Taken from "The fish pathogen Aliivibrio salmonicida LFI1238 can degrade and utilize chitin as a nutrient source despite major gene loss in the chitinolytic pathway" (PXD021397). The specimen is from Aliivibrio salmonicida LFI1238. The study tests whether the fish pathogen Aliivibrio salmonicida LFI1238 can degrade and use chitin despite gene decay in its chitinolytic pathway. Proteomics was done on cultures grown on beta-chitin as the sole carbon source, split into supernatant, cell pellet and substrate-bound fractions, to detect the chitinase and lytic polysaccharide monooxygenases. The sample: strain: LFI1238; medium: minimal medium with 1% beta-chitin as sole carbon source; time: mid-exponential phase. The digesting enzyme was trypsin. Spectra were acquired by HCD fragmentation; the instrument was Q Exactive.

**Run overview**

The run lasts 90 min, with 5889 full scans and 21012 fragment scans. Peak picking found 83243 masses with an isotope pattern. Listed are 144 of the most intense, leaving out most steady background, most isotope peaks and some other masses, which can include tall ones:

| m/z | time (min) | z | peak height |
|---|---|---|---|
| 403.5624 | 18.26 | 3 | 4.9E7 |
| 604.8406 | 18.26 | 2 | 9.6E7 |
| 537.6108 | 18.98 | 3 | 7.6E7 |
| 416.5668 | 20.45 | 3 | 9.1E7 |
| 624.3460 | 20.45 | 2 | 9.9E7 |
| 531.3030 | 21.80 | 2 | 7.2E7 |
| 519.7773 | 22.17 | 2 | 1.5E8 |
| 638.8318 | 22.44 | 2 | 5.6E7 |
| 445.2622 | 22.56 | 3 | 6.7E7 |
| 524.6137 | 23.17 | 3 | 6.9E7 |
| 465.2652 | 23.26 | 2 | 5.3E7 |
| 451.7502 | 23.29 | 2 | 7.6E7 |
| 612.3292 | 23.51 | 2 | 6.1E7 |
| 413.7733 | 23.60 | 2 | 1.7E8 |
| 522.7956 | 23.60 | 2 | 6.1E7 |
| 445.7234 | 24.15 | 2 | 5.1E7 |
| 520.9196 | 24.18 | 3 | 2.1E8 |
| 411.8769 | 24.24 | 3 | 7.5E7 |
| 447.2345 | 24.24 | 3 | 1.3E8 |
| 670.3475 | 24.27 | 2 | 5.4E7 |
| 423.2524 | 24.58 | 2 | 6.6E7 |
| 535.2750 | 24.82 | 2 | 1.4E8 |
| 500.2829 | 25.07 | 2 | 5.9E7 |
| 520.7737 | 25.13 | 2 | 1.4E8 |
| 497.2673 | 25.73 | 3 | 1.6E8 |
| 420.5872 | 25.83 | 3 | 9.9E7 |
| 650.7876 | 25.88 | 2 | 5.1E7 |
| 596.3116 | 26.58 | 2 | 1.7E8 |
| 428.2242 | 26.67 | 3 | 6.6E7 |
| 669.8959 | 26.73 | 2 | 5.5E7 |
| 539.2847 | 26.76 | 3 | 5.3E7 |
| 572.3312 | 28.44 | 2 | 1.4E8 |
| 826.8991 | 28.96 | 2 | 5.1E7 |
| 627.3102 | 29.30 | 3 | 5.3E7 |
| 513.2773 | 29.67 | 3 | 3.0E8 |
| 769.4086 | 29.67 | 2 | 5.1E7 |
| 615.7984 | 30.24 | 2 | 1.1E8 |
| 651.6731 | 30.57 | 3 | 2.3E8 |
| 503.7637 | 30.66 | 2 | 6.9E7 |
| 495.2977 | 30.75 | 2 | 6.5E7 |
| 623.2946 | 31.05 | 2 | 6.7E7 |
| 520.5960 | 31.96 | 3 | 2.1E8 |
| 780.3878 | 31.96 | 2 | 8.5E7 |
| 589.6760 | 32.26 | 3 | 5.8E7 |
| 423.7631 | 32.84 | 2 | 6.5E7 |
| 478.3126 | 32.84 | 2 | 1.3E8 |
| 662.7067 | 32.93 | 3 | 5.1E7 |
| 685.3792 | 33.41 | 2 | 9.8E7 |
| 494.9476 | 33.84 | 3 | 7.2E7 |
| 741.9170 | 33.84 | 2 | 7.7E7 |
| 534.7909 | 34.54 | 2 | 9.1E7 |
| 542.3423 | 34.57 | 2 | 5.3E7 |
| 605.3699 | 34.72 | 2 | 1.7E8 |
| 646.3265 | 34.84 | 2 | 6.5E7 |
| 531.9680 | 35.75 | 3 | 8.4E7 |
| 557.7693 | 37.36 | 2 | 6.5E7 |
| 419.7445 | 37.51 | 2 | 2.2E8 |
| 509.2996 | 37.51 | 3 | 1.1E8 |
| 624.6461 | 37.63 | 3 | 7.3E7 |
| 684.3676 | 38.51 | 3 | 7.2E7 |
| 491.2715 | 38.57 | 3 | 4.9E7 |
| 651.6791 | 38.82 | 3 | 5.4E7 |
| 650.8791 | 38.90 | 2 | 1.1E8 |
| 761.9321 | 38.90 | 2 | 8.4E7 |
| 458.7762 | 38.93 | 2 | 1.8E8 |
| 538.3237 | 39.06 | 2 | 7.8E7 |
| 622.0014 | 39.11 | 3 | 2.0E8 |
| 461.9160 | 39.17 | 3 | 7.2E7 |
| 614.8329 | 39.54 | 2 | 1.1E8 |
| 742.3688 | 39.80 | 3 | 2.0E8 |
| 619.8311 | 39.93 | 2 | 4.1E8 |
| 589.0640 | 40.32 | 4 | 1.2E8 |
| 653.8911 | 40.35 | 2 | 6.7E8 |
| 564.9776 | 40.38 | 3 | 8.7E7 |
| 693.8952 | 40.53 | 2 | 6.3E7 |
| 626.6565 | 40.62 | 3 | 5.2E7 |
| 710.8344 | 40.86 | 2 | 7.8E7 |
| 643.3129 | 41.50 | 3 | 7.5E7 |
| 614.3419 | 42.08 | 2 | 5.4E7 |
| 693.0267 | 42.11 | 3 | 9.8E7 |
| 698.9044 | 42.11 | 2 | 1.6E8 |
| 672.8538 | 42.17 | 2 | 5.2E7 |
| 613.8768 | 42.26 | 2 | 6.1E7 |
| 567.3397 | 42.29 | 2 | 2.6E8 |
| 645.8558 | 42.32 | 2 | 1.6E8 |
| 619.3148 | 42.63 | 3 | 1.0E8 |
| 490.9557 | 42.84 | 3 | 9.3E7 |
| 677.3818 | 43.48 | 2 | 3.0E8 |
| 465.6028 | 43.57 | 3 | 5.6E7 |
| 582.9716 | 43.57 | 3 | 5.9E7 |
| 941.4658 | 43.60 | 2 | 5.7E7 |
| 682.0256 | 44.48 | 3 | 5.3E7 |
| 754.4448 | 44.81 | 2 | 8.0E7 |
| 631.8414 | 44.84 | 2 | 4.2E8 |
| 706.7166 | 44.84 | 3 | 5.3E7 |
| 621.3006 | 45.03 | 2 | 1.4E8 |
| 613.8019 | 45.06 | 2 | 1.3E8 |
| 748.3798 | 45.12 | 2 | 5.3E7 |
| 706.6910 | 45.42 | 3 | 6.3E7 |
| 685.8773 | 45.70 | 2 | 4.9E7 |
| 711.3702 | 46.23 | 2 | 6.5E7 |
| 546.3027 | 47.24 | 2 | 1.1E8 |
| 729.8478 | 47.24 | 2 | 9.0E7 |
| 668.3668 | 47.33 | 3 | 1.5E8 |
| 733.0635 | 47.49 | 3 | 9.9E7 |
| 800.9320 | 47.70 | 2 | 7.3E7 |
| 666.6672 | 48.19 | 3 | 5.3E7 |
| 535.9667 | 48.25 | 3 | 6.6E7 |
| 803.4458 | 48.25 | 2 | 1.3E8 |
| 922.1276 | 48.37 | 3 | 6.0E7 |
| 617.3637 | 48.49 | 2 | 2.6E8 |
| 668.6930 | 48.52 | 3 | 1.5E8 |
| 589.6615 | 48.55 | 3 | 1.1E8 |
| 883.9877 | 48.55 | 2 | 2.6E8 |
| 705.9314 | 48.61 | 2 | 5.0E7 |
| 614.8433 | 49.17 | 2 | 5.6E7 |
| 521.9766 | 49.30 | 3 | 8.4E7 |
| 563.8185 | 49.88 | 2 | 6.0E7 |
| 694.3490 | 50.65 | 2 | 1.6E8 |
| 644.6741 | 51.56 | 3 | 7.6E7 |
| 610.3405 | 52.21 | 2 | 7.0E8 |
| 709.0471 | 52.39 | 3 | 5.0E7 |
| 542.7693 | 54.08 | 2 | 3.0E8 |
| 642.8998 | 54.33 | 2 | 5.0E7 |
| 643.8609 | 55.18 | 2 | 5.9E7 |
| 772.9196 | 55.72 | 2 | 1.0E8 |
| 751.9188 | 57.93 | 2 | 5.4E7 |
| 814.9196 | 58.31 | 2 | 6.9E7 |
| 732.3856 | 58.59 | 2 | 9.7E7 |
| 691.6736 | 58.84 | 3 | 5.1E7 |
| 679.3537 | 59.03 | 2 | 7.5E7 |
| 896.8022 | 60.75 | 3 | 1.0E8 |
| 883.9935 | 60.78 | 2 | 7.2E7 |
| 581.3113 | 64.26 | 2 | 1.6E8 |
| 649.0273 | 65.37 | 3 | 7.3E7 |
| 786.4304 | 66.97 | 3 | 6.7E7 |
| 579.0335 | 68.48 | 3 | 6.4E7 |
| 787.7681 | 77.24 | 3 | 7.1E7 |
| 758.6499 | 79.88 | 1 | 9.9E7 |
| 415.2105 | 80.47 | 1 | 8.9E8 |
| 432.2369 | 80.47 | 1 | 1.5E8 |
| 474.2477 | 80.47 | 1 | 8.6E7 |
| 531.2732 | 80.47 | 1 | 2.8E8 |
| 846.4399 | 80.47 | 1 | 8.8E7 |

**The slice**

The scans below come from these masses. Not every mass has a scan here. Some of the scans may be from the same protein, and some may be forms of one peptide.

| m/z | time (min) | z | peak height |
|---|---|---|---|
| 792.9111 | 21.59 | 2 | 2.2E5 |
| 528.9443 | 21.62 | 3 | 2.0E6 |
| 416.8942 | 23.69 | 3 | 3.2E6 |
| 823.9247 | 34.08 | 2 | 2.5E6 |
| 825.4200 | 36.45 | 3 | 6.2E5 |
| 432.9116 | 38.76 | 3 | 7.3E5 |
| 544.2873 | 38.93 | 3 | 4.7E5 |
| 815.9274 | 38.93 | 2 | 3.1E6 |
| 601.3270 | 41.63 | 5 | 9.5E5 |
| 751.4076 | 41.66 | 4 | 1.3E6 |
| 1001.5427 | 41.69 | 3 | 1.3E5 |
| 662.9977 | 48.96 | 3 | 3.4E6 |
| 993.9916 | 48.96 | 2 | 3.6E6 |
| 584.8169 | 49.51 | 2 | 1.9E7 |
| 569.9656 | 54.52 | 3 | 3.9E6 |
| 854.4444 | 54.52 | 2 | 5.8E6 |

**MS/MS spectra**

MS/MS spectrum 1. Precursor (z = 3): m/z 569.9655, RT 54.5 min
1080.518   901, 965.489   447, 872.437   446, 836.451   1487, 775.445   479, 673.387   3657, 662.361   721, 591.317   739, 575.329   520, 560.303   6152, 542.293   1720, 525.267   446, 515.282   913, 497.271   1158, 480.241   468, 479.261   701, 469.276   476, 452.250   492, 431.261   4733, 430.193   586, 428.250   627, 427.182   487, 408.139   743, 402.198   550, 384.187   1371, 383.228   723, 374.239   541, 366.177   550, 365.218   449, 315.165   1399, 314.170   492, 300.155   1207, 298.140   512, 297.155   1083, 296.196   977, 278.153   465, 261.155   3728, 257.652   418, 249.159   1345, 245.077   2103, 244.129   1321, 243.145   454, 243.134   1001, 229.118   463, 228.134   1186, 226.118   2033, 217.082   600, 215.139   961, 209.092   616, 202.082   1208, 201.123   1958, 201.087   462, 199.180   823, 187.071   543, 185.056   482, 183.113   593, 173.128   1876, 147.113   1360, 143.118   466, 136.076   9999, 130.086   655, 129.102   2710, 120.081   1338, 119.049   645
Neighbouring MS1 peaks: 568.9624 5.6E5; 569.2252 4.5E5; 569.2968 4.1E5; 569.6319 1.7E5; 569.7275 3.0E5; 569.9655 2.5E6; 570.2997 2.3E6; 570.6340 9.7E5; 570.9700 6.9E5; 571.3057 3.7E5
Peak labels: 147.113 y1 +K; 261.155 y2 +N; 374.239 y3 +L; 431.261 y4 +G; 560.303 y5 +E; 673.387 y6 +I; 836.451 y7 +Y; 965.489 y8 +E; 1080.518 y9 +D; 201.123 b2 +IS; 428.250 b4 +LN; 515.282 b5 +S; 872.437 b8 +IDE; 129.102 y1-H2O; 130.086 y1-NH3; 243.145 y2-H2O; 244.129 y2-NH3; 542.293 y5-H2O; 183.113 b2-H2O; 296.196 b3-H2O; 497.271 b5-H2O; 173.128 a2; 187.071 internal-EG; 202.082 internal-NS; 215.139 internal-IE-CO; 217.082 internal-DE-CO; 228.134 internal-LN; 229.118 internal-ID; 243.134 internal-IE; 245.077 internal-DE; 297.155 internal-SLN-H2O; 300.155 internal-IEG; 315.165 internal-SLN; 402.198 internal-SLNS; 408.139 internal-DEY; 430.193 internal-NSID; 136.076 imm Y
First choice: ISLNSIDEYIEGLNK
Match confidence: 98%
Close rivals: none
Source protein: Glutamate--cysteine ligase (gshA, B6EGB3)

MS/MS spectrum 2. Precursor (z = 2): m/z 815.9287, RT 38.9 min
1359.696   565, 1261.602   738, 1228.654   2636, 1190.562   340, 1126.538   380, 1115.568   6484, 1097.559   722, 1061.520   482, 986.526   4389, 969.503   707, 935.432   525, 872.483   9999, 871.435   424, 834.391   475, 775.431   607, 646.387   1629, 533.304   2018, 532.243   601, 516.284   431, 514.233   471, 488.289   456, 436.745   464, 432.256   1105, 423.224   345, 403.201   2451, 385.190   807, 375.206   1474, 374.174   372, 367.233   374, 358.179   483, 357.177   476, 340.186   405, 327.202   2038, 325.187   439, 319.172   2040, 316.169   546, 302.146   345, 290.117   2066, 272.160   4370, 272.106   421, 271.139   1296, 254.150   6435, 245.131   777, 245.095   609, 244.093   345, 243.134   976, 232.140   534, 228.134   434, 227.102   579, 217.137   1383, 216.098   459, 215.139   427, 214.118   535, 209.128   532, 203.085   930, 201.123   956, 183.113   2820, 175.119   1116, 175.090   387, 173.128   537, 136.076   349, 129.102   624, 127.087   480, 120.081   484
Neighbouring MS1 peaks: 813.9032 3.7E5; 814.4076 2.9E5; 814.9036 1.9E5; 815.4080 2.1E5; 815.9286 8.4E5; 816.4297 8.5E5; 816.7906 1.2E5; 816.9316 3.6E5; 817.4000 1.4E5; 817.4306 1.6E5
Peak labels: 175.119 y1 +R; 232.140 y2 +G; 319.172 y3 +S; 432.256 y4 +I; 533.304 y5 +T; 646.387 y6 +L; 775.431 y7 +E; 872.483 y8 +P; 436.745 y8²⁺; 986.526 y9 +N; 1115.568 y10 +E; 1228.654 y11 +I; 1359.696 y12 +M; 201.123 b2 +LS; 272.160 b3 +A; 403.201 b4 +M; 516.284 b5 +I; 302.146 y3-NH3; 969.503 y9-NH3; 1097.559 y10-H2O; 183.113 b2-H2O; 254.150 b3-H2O; 385.190 b4-H2O; 173.128 a2; 375.206 a4; 488.289 a5; 175.090 internal-AM-CO; 203.085 internal-AM; 215.139 internal-LT; 216.098 internal-EN-CO; 217.137 internal-MI-CO; 227.102 internal-PE; 243.134 internal-IE; 244.093 internal-EN; 245.131 internal-MI; 272.106 internal-SAM-H2O; 290.117 internal-SAM; 316.169 internal-AMI; 340.186 internal-PEL; 357.177 internal-IEN; 374.174 internal-MIE
First choice: LSAMIENPELTISGR
Match confidence: 99%
Close rivals: none
Source protein: Glutamate--cysteine ligase (gshA, B6EGB3)

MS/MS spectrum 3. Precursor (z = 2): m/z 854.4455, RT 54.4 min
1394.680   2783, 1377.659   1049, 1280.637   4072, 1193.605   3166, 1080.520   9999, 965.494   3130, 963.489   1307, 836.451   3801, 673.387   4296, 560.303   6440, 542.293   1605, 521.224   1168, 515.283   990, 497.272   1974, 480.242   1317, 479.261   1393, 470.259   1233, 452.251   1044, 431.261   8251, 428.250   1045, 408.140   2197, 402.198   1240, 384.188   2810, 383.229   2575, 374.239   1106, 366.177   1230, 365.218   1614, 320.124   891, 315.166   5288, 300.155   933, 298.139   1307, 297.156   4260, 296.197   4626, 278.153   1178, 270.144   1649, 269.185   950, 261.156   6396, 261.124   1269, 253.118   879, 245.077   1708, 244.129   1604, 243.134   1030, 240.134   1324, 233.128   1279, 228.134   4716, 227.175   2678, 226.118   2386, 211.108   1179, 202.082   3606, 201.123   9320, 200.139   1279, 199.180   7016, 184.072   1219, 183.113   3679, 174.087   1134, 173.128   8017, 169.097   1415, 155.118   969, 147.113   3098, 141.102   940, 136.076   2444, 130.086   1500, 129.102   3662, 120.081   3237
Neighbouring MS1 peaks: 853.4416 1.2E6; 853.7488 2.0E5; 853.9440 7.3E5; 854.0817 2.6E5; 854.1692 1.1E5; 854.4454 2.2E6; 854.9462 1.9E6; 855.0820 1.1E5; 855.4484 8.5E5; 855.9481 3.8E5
The same neutral mass as scan 1, at another charge and at about the same time. Recurring here: scan 1's y2, y3, y4, y5, y6, y7, y8 and y9.
Peak labels: 147.113 y1 +K; 261.156 y2 +N; 374.239 y3 +L; 431.261 y4 +G; 560.303 y5 +E; 673.387 y6 +I; 836.451 y7 +Y; 965.494 y8 +E; 1080.520 y9 +D; 1193.605 y10 +I; 1280.637 y11 +S; 1394.680 y12 +N; 201.123 b2 +IS; 428.250 b4 +LN; 515.283 b5 +S; 129.102 y1-H2O; 130.086 y1-NH3; 244.129 y2-NH3; 542.293 y5-H2O; 1377.659 y12-NH3; 183.113 b2-H2O; 296.197 b3-H2O; 497.272 b5-H2O; 173.128 a2; 174.087 internal-NS-CO; 184.072 internal-NS-H2O; 200.139 internal-LN-CO; 202.082 internal-NS; 228.134 internal-LN; 243.134 internal-IE; 245.077 internal-DE; 297.156 internal-SLN-H2O; 300.155 internal-IEG; 315.166 internal-SLN; 402.198 internal-SLNS; 408.140 internal-DEY; 521.224 internal-IDEY; 136.076 imm Y
First choice: ISLNSIDEYIEGLNK
Match confidence: 99%
Close rivals: none
Source protein: Glutamate--cysteine ligase (gshA, B6EGB3)

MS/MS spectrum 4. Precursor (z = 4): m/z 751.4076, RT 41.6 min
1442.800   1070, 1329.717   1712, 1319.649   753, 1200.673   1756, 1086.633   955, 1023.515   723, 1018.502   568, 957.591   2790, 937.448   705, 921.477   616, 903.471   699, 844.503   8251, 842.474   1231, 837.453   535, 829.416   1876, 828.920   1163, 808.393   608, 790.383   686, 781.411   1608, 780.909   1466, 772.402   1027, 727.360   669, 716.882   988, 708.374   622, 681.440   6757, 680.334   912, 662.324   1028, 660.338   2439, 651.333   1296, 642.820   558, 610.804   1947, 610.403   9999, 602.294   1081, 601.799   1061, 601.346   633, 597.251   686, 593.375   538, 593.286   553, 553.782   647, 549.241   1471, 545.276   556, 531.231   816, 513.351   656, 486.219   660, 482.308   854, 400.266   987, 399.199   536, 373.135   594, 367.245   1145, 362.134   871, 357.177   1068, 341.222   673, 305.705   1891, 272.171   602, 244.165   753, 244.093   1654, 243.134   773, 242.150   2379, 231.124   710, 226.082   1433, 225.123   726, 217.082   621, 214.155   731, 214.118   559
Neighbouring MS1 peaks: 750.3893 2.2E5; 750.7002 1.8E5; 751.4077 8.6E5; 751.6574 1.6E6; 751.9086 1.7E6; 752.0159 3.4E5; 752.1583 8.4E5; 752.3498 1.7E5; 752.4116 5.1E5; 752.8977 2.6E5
Peak labels: 244.165 y2 +PK; 400.266 y3 +R; 513.351 y4 +I; 610.403 y5 +P; 305.705 y5²⁺; 681.440 y6 +A; 341.222 y6²⁺; 844.503 y7 +Y; 957.591 y8 +L; 1086.633 y9 +E; 1200.673 y10 +N; 1329.717 y11 +E; 1442.800 y12 +I; 842.474 y14²⁺ +LQ; 680.334 b6; 808.393 b7 +Q; 921.477 b8 +L; 553.782 b10²⁺ +NA; 610.804 b11²⁺ +N; 660.338 b12²⁺ +V; 716.882 b13²⁺ +L; 780.909 b14²⁺ +Q; 837.453 b15²⁺ +I; 1023.515 b18²⁺ +ENE; 593.375 y5-NH3; 549.241 b5-H2O; 662.324 b6-H2O; 790.383 b7-H2O; 903.471 b8-H2O; 1018.502 b9-NH3; 601.799 b11-H2O²⁺; 602.294 b11-NH3²⁺; 651.333 b12-H2O²⁺; 708.374 b13-NH3²⁺; 772.402 b14-NH3²⁺; 214.118 internal-NV; 214.155 internal-IQ-CO; 225.123 internal-IE-H2O; 226.082 internal-EN-H2O; 242.150 internal-IQ; 243.134 internal-IE; 244.093 internal-EN; 357.177 internal-IEN; 367.245 internal-PIR; 373.135 internal-ENE; 399.199 internal-NANV; 486.219 internal-IENE; 781.411 b14²⁺+i
First choice: EGDKHIQLNANVLQIENELYAPIRPK
Match confidence: 99%
Close rivals: none
Source protein: Glutamate--cysteine ligase (gshA, B6EGB3)

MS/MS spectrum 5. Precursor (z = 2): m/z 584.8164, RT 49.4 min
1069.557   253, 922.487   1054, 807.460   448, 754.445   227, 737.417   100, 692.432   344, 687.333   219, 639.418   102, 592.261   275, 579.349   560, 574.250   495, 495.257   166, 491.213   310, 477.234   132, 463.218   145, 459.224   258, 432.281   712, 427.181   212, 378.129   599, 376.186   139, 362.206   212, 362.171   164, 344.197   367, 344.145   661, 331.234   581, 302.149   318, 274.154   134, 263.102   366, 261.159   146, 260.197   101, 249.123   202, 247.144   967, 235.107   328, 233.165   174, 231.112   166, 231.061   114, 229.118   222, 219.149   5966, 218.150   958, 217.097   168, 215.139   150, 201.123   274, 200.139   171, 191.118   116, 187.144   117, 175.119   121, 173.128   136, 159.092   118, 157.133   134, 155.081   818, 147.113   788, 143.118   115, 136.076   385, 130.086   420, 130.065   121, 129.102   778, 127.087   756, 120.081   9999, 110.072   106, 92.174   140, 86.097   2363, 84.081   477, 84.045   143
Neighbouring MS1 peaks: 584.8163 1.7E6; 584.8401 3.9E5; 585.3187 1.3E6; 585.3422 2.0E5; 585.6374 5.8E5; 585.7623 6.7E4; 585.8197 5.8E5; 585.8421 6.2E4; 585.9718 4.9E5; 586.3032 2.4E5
Peak labels: 147.113 y1 +K; 218.150 y2 +A; 331.234 y3 +I; 432.281 y4 +T; 579.349 y5 +F; 692.432 y6 +L; 807.460 y7 +D; 922.487 y8 +D; 1069.557 y9 +F; 247.144 b2 +VF; 362.171 b3 +D; 129.102 y1-H2O; 130.086 y1-NH3; 200.139 y2-H2O; 201.123 y2-NH3; 219.149 a2; 187.144 internal-TI-CO; 215.139 internal-TI; 229.118 internal-DL; 231.061 internal-DD; 231.112 internal-FT-H2O; 233.165 internal-LF-CO; 235.107 internal-FD-CO; 249.123 internal-FT; 261.159 internal-LF; 263.102 internal-FD; 344.145 internal-DDL; 344.197 internal-LFT-H2O; 362.206 internal-LFT; 376.186 internal-DLF; 378.129 internal-FDD; 477.234 internal-DLFT; 491.213 internal-FDDL; 84.081 imm K-NH3; 86.097 imm L/I; 120.081 imm F
First choice: VFDDLFTIAK
Match confidence: 99%
Close rivals: none
Source protein: Glutamate--cysteine ligase (gshA, B6EGB3)

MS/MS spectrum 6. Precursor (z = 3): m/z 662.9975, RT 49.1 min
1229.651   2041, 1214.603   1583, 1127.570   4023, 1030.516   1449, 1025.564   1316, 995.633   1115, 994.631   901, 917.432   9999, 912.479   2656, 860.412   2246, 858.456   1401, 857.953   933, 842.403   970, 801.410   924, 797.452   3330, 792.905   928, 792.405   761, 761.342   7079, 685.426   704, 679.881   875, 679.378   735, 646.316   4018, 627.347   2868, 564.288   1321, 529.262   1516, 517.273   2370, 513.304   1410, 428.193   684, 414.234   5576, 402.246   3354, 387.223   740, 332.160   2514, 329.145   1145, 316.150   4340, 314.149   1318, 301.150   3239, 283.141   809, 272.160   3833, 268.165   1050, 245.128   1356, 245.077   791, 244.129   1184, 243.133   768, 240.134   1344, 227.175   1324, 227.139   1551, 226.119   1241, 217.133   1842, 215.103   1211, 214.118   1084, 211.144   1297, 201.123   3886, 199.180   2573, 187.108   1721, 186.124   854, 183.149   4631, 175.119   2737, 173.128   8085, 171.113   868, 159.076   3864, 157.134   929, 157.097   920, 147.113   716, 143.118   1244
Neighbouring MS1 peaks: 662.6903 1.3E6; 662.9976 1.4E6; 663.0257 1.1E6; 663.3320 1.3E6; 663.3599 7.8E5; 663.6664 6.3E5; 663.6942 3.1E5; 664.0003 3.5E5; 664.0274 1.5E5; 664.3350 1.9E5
Peak labels: 175.119 y1 +R; 402.246 y3 +QV; 517.273 y4 +D; 646.316 y5 +E; 761.342 y6 +D; 917.432 y8 +GV; 1030.516 y9 +I; 564.288 y10²⁺ +P; 1214.603 y11 +S; 201.123 b2 +SL; 316.150 b3 +D; 529.262 b5 +VN; 860.412 b8 +PFS; 1127.570 b11 +PIG; 842.403 b8-H2O; 173.128 a2; 143.118 internal-IG-CO; 157.097 internal-GV; 171.113 internal-IG; 183.149 internal-PI-CO; 186.124 internal-VN-CO; 187.108 internal-DV-CO; 211.144 internal-PI; 214.118 internal-VN; 215.103 internal-DV; 217.133 internal-PF-CO; 245.077 internal-DE; 245.128 internal-PF; 268.165 internal-PIG; 314.149 internal-PFS-H2O; 329.145 internal-DVN; 332.160 internal-PFS
First choice: SLDVNPFSPIGVDEDQVR
Match confidence: 99%
Close rivals: none
Source protein: Glutamate--cysteine ligase (gshA, B6EGB3)

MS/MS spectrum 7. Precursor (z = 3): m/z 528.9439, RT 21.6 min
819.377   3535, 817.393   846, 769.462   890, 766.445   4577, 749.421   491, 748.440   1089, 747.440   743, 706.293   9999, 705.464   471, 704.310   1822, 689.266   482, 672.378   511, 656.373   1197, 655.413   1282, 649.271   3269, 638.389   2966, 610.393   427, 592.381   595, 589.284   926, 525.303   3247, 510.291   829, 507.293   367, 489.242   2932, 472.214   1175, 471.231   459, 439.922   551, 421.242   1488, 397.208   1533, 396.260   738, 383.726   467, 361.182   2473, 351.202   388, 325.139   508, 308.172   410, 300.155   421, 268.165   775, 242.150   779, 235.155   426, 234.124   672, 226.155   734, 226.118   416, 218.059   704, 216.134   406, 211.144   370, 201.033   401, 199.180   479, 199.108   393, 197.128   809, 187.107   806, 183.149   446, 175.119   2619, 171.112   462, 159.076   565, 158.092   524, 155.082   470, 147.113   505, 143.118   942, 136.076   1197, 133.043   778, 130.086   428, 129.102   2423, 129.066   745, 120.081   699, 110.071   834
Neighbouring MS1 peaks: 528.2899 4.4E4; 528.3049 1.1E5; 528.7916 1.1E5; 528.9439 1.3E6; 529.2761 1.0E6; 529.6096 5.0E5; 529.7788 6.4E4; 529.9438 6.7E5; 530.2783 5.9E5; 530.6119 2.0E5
Peak labels: 175.119 y1 +R; 361.182 y3 +GE; 489.242 y4 +Q; 649.271 y5 +C[+57.0215]; 325.139 y5²⁺; 706.293 y6 +G; 819.377 y7 +I; 226.155 b2 +KP; 396.260 b4 +GL; 525.303 b5 +E; 638.389 b6 +L; 766.445 b7 +Q; 383.726 b7²⁺; 158.092 y1-NH3; 471.231 y4-H2O; 472.214 y4-NH3; 689.266 y6-NH3; 507.293 b5-H2O; 748.440 b7-H2O; 749.421 b7-NH3; 610.393 a6; 143.118 internal-GL-CO; 155.082 internal-PG; 171.112 internal-GL; 218.059 internal-GC[+57.0215]; 242.150 internal-LQ; 268.165 internal-PGL; 300.155 internal-GLE; 397.208 internal-PGLE; 510.291 internal-PGLEL; 133.043 imm C(cam)
First choice: KPGLELQIGC[+57.0215]QGER
Match confidence: 99%
Close rivals: none
Source protein: Glutamate--cysteine ligase (gshA, B6EGB3)
Likely co-fragmented peptide: KPM[+15.9949]ALVILDGYGHR/3 at m/z 529.29, with 589.284 y5; 704.310 y6; 769.462 b7; 817.393 y7

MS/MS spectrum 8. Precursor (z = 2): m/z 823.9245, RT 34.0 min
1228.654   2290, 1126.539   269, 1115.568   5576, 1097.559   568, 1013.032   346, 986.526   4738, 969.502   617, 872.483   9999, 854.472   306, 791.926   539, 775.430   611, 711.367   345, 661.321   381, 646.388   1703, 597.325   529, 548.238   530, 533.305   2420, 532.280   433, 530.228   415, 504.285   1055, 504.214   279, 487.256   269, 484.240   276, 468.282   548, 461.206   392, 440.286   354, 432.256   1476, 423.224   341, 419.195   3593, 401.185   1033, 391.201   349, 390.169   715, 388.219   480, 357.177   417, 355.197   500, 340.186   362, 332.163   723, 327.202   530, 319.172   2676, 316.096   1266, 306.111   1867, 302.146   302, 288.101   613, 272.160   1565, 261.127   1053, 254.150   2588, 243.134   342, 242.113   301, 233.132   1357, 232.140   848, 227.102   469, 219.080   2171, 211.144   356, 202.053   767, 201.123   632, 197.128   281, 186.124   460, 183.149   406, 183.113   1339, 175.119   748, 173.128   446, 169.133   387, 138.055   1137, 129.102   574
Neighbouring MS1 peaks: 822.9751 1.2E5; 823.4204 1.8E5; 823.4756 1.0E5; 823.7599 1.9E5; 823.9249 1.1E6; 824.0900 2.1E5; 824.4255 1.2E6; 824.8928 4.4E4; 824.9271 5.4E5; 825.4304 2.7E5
Against scan 2, the neutral mass is about 15.99 Da heavier. Recurring here: scan 2's y4, y5, y6, y7, y8, y9, y10 and y11. Moved by the same mass: scan 2's b4 to 419.195, b5 to 532.280.
Peak labels: 175.119 y1 +R; 232.140 y2 +G; 319.172 y3 +S; 432.256 y4 +I; 533.305 y5 +T; 646.388 y6 +L; 775.430 y7 +E; 388.219 y7²⁺; 872.483 y8 +P; 986.526 y9 +N; 1115.568 y10 +E; 1228.654 y11 +I; 201.123 b2 +LS; 272.160 b3 +A; 419.195 b4 +M[+15.9949]; 532.280 b5 +I; 661.321 b6 +E; 302.146 y3-NH3; 854.472 y8-H2O; 969.502 y9-NH3; 1097.559 y10-H2O; 183.113 b2-H2O; 254.150 b3-H2O; 355.197 b4-CH4SO; 401.185 b4-H2O; 468.282 b5-CH4SO; 597.325 b6-CH4SO; 711.367 b7-CH4SO; 173.128 a2; 391.201 a4; 504.285 a5; 791.926 parent-CH4SO²⁺; 219.080 internal-AM[+15.9949]; 227.102 internal-PE; 233.132 internal-M[+15.9949]I-CO; 243.134 internal-IE; 261.127 internal-M[+15.9949]I; 288.101 internal-SAM[+15.9949]-H2O; 306.111 internal-SAM[+15.9949]; 332.163 internal-AM[+15.9949]I; 340.186 internal-PEL; 357.177 internal-IEN; 390.169 internal-M[+15.9949]IE; 461.206 internal-AM[+15.9949]IE; 504.214 internal-M[+15.9949]IEN
First choice: LSAM[+15.9949]IENPELTISGR
Match confidence: 99%
Close rivals: none
Source protein: Glutamate--cysteine ligase (gshA, B6EGB3)

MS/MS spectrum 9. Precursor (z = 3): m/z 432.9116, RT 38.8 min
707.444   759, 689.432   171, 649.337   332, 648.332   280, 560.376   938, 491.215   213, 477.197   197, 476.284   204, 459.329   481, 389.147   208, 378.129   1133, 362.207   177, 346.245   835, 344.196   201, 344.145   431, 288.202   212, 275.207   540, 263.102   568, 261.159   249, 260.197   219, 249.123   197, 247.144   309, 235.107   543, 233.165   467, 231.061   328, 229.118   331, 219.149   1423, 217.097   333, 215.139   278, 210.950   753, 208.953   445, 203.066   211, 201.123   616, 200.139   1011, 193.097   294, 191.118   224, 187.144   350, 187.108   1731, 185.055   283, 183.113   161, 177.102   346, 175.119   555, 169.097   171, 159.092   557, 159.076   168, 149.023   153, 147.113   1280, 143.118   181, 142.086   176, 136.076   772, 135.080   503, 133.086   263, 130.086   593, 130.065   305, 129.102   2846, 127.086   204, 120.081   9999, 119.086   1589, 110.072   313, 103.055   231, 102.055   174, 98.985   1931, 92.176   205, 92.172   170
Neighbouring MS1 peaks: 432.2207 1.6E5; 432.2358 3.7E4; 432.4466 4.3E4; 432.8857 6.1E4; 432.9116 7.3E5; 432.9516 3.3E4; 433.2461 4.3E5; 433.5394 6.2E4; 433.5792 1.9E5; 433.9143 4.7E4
Relative to scan 5, the neutral mass is about 128.09 Da heavier. The peaks in common include scan 5's b2 and y1. Moved by the same mass: that scan's y2 to 346.245 (y3 here), y3 to 459.329 (y4 here), y4 to 560.376 (y5 here), y5 to 707.444 (y6 here).
Peak labels: 147.113 y1 +K; 275.207 y2 +K; 346.245 y3 +A; 459.329 y4 +I; 560.376 y5 +T; 707.444 y6 +F; 247.144 b2 +VF; 477.197 b4 +DD; 129.102 y1-H2O; 130.086 y1-NH3; 689.432 y6-H2O; 219.149 a2; 187.144 internal-TI-CO; 200.139 internal-AK; 201.123 internal-DL-CO; 203.066 internal-DD-CO; 215.139 internal-TI; 229.118 internal-DL; 231.061 internal-DD; 233.165 internal-LF-CO; 235.107 internal-FD-CO; 249.123 internal-FT; 261.159 internal-LF; 263.102 internal-FD; 344.145 internal-DDL; 344.196 internal-LFT-H2O; 362.207 internal-LFT; 378.129 internal-FDD; 491.215 internal-FDDL; 120.081 imm F
First choice: VFDDLFTIAKK
Match confidence: 99%
Close rivals: none
Source protein: Glutamate--cysteine ligase (gshA, B6EGB3)

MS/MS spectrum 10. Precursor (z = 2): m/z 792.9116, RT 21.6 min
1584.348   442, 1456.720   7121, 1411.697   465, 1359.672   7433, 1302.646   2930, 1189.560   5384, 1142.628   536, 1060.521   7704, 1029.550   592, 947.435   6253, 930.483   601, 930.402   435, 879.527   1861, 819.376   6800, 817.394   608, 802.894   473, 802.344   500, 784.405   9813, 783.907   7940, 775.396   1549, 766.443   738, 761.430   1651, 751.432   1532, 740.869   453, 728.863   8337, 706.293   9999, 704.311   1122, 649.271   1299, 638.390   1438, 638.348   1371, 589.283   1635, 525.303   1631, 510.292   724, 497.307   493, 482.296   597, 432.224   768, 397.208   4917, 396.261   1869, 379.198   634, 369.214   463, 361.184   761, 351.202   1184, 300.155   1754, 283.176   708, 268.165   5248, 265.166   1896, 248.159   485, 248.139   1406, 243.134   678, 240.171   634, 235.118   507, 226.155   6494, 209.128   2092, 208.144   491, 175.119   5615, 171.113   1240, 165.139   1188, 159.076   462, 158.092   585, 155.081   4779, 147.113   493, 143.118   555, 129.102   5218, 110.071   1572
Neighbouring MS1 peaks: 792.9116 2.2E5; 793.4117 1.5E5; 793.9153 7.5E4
The same neutral mass as scan 7, at another charge and at about the same time. Shared peaks include that scan's b5, b6, b7, y1, y3, y5, y6 and y7.
Peak labels: 175.119 y1 +R; 361.184 y3 +GE; 649.271 y5 +C[+57.0215]Q; 706.293 y6 +G; 819.376 y7 +I; 947.435 y8 +Q; 1060.521 y9 +L; 1189.560 y10 +E; 1302.646 y11 +L; 1359.672 y12 +G; 1456.720 y13 +P; 728.863 y13²⁺; 226.155 b2 +KP; 283.176 b3 +G; 396.261 b4 +L; 525.303 b5 +E; 638.390 b6 +L; 766.443 b7 +Q; 879.527 b8 +I; 158.092 y1-NH3; 802.344 y7-NH3; 930.402 y8-NH3; 208.144 b2-H2O; 209.128 b2-NH3; 265.166 b3-H2O; 497.307 a5; 783.907 parent-H2O²⁺; 784.405 parent-NH3²⁺; 143.118 internal-GL-CO; 155.081 internal-PG; 171.113 internal-GL; 243.134 internal-LE; 268.165 internal-PGL; 300.155 internal-GLE; 397.208 internal-PGLE; 510.292 internal-PGLEL; 638.348 internal-PGLELQ
First choice: KPGLELQIGC[+57.0215]QGER
Match confidence: 99%
Close rivals: none
Source protein: Glutamate--cysteine ligase (gshA, B6EGB3)

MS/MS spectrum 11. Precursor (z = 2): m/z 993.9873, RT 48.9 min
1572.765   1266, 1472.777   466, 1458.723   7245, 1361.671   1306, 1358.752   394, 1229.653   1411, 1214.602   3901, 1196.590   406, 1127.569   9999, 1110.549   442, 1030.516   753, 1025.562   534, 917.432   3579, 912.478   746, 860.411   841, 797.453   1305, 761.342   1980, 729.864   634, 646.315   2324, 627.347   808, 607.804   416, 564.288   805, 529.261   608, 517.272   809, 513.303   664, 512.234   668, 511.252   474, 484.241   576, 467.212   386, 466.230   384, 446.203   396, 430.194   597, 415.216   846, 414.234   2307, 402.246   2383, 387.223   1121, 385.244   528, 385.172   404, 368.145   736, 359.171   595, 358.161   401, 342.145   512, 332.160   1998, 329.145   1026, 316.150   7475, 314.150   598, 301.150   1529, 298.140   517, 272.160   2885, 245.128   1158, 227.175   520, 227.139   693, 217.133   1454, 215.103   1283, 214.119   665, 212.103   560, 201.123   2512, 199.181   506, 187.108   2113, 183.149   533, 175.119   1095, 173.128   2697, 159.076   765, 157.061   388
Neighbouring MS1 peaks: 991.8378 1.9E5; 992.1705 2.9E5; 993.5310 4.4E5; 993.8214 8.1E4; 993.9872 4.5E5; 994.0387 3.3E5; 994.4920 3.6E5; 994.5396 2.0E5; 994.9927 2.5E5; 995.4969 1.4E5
Same neutral mass as scan 6, in a different charge state and at about the same time. Recurring here: scan 6's y3, y4, y5, y6, y8, y9, y10²⁺ and y11.
Peak labels: 175.119 y1 +R; 402.246 y3 +QV; 517.272 y4 +D; 646.315 y5 +E; 761.342 y6 +D; 917.432 y8 +GV; 1030.516 y9 +I; 564.288 y10²⁺ +P; 1214.602 y11 +S; 607.804 y11²⁺; 1361.671 y12 +F; 1458.723 y13 +P; 729.864 y13²⁺; 1572.765 y14 +N; 201.123 b2 +SL; 316.150 b3 +D; 415.216 b4 +V; 529.261 b5 +N; 860.411 b8 +PFS; 1127.569 b11 +PIG; 1196.590 y11-H2O; 298.140 b3-H2O; 511.252 b5-H2O; 512.234 b5-NH3; 1110.549 b11-NH3; 173.128 a2; 387.223 a4; 187.108 internal-DV-CO; 212.103 internal-NP; 214.119 internal-VN; 215.103 internal-DV; 217.133 internal-PF-CO; 245.128 internal-PF; 314.150 internal-PFS-H2O; 329.145 internal-DVN; 332.160 internal-PFS; 359.171 internal-NPF; 446.203 internal-NPFS
First choice: SLDVNPFSPIGVDEDQVR
Match confidence: 90%
Close rivals: none
Source protein: Glutamate--cysteine ligase (gshA, B6EGB3)

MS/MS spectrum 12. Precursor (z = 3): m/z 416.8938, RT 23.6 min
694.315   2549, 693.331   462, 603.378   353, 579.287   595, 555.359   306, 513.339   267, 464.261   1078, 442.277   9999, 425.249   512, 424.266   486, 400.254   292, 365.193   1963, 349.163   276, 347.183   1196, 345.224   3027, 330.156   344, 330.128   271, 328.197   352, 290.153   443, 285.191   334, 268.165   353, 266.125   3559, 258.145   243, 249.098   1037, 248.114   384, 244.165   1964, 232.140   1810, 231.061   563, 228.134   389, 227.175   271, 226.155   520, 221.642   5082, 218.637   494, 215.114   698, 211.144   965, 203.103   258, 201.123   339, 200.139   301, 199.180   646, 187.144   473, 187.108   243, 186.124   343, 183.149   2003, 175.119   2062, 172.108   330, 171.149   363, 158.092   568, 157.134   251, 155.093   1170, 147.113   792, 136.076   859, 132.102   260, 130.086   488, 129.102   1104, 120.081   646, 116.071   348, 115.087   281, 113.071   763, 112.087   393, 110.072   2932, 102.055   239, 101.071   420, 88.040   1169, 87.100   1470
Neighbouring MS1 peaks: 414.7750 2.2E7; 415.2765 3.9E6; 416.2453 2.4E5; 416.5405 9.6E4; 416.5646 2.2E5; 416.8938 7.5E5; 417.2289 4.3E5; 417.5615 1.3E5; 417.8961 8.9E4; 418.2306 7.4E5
Peak labels: none
First choice: no reliable match

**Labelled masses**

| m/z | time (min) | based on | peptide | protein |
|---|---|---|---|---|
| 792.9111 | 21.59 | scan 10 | KPGLELQIGC[+57.0215]QGER | gshA |
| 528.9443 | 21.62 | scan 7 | KPGLELQIGC[+57.0215]QGER | gshA |
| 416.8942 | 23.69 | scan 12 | no label | - |
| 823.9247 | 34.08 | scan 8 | LSAM[+15.9949]IENPELTISGR | gshA |
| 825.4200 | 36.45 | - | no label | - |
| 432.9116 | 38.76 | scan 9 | VFDDLFTIAKK | gshA |
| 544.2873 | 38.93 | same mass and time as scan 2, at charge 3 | LSAMIENPELTISGR | gshA |
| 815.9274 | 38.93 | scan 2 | LSAMIENPELTISGR | gshA |
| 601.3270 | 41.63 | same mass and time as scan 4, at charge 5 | EGDKHIQLNANVLQIENELYAPIRPK | gshA |
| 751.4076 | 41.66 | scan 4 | EGDKHIQLNANVLQIENELYAPIRPK | gshA |
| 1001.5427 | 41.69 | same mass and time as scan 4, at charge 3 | EGDKHIQLNANVLQIENELYAPIRPK | gshA |
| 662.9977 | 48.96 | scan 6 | SLDVNPFSPIGVDEDQVR | gshA |
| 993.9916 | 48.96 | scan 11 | SLDVNPFSPIGVDEDQVR | gshA |
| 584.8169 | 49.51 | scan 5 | VFDDLFTIAK | gshA |
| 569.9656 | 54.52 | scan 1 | ISLNSIDEYIEGLNK | gshA |
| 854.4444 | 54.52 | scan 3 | ISLNSIDEYIEGLNK | gshA |

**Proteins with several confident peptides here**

- Scans 1, 2, 3, 4, 5, 6, 7, 8, 9, 10 and 11: 7 peptides of Glutamate--cysteine ligase (gshA, B6EGB3). These scans cover residues 249-263, 279-304, 329-346, 384-397, 407-417 and 434-448 of its 521 residues.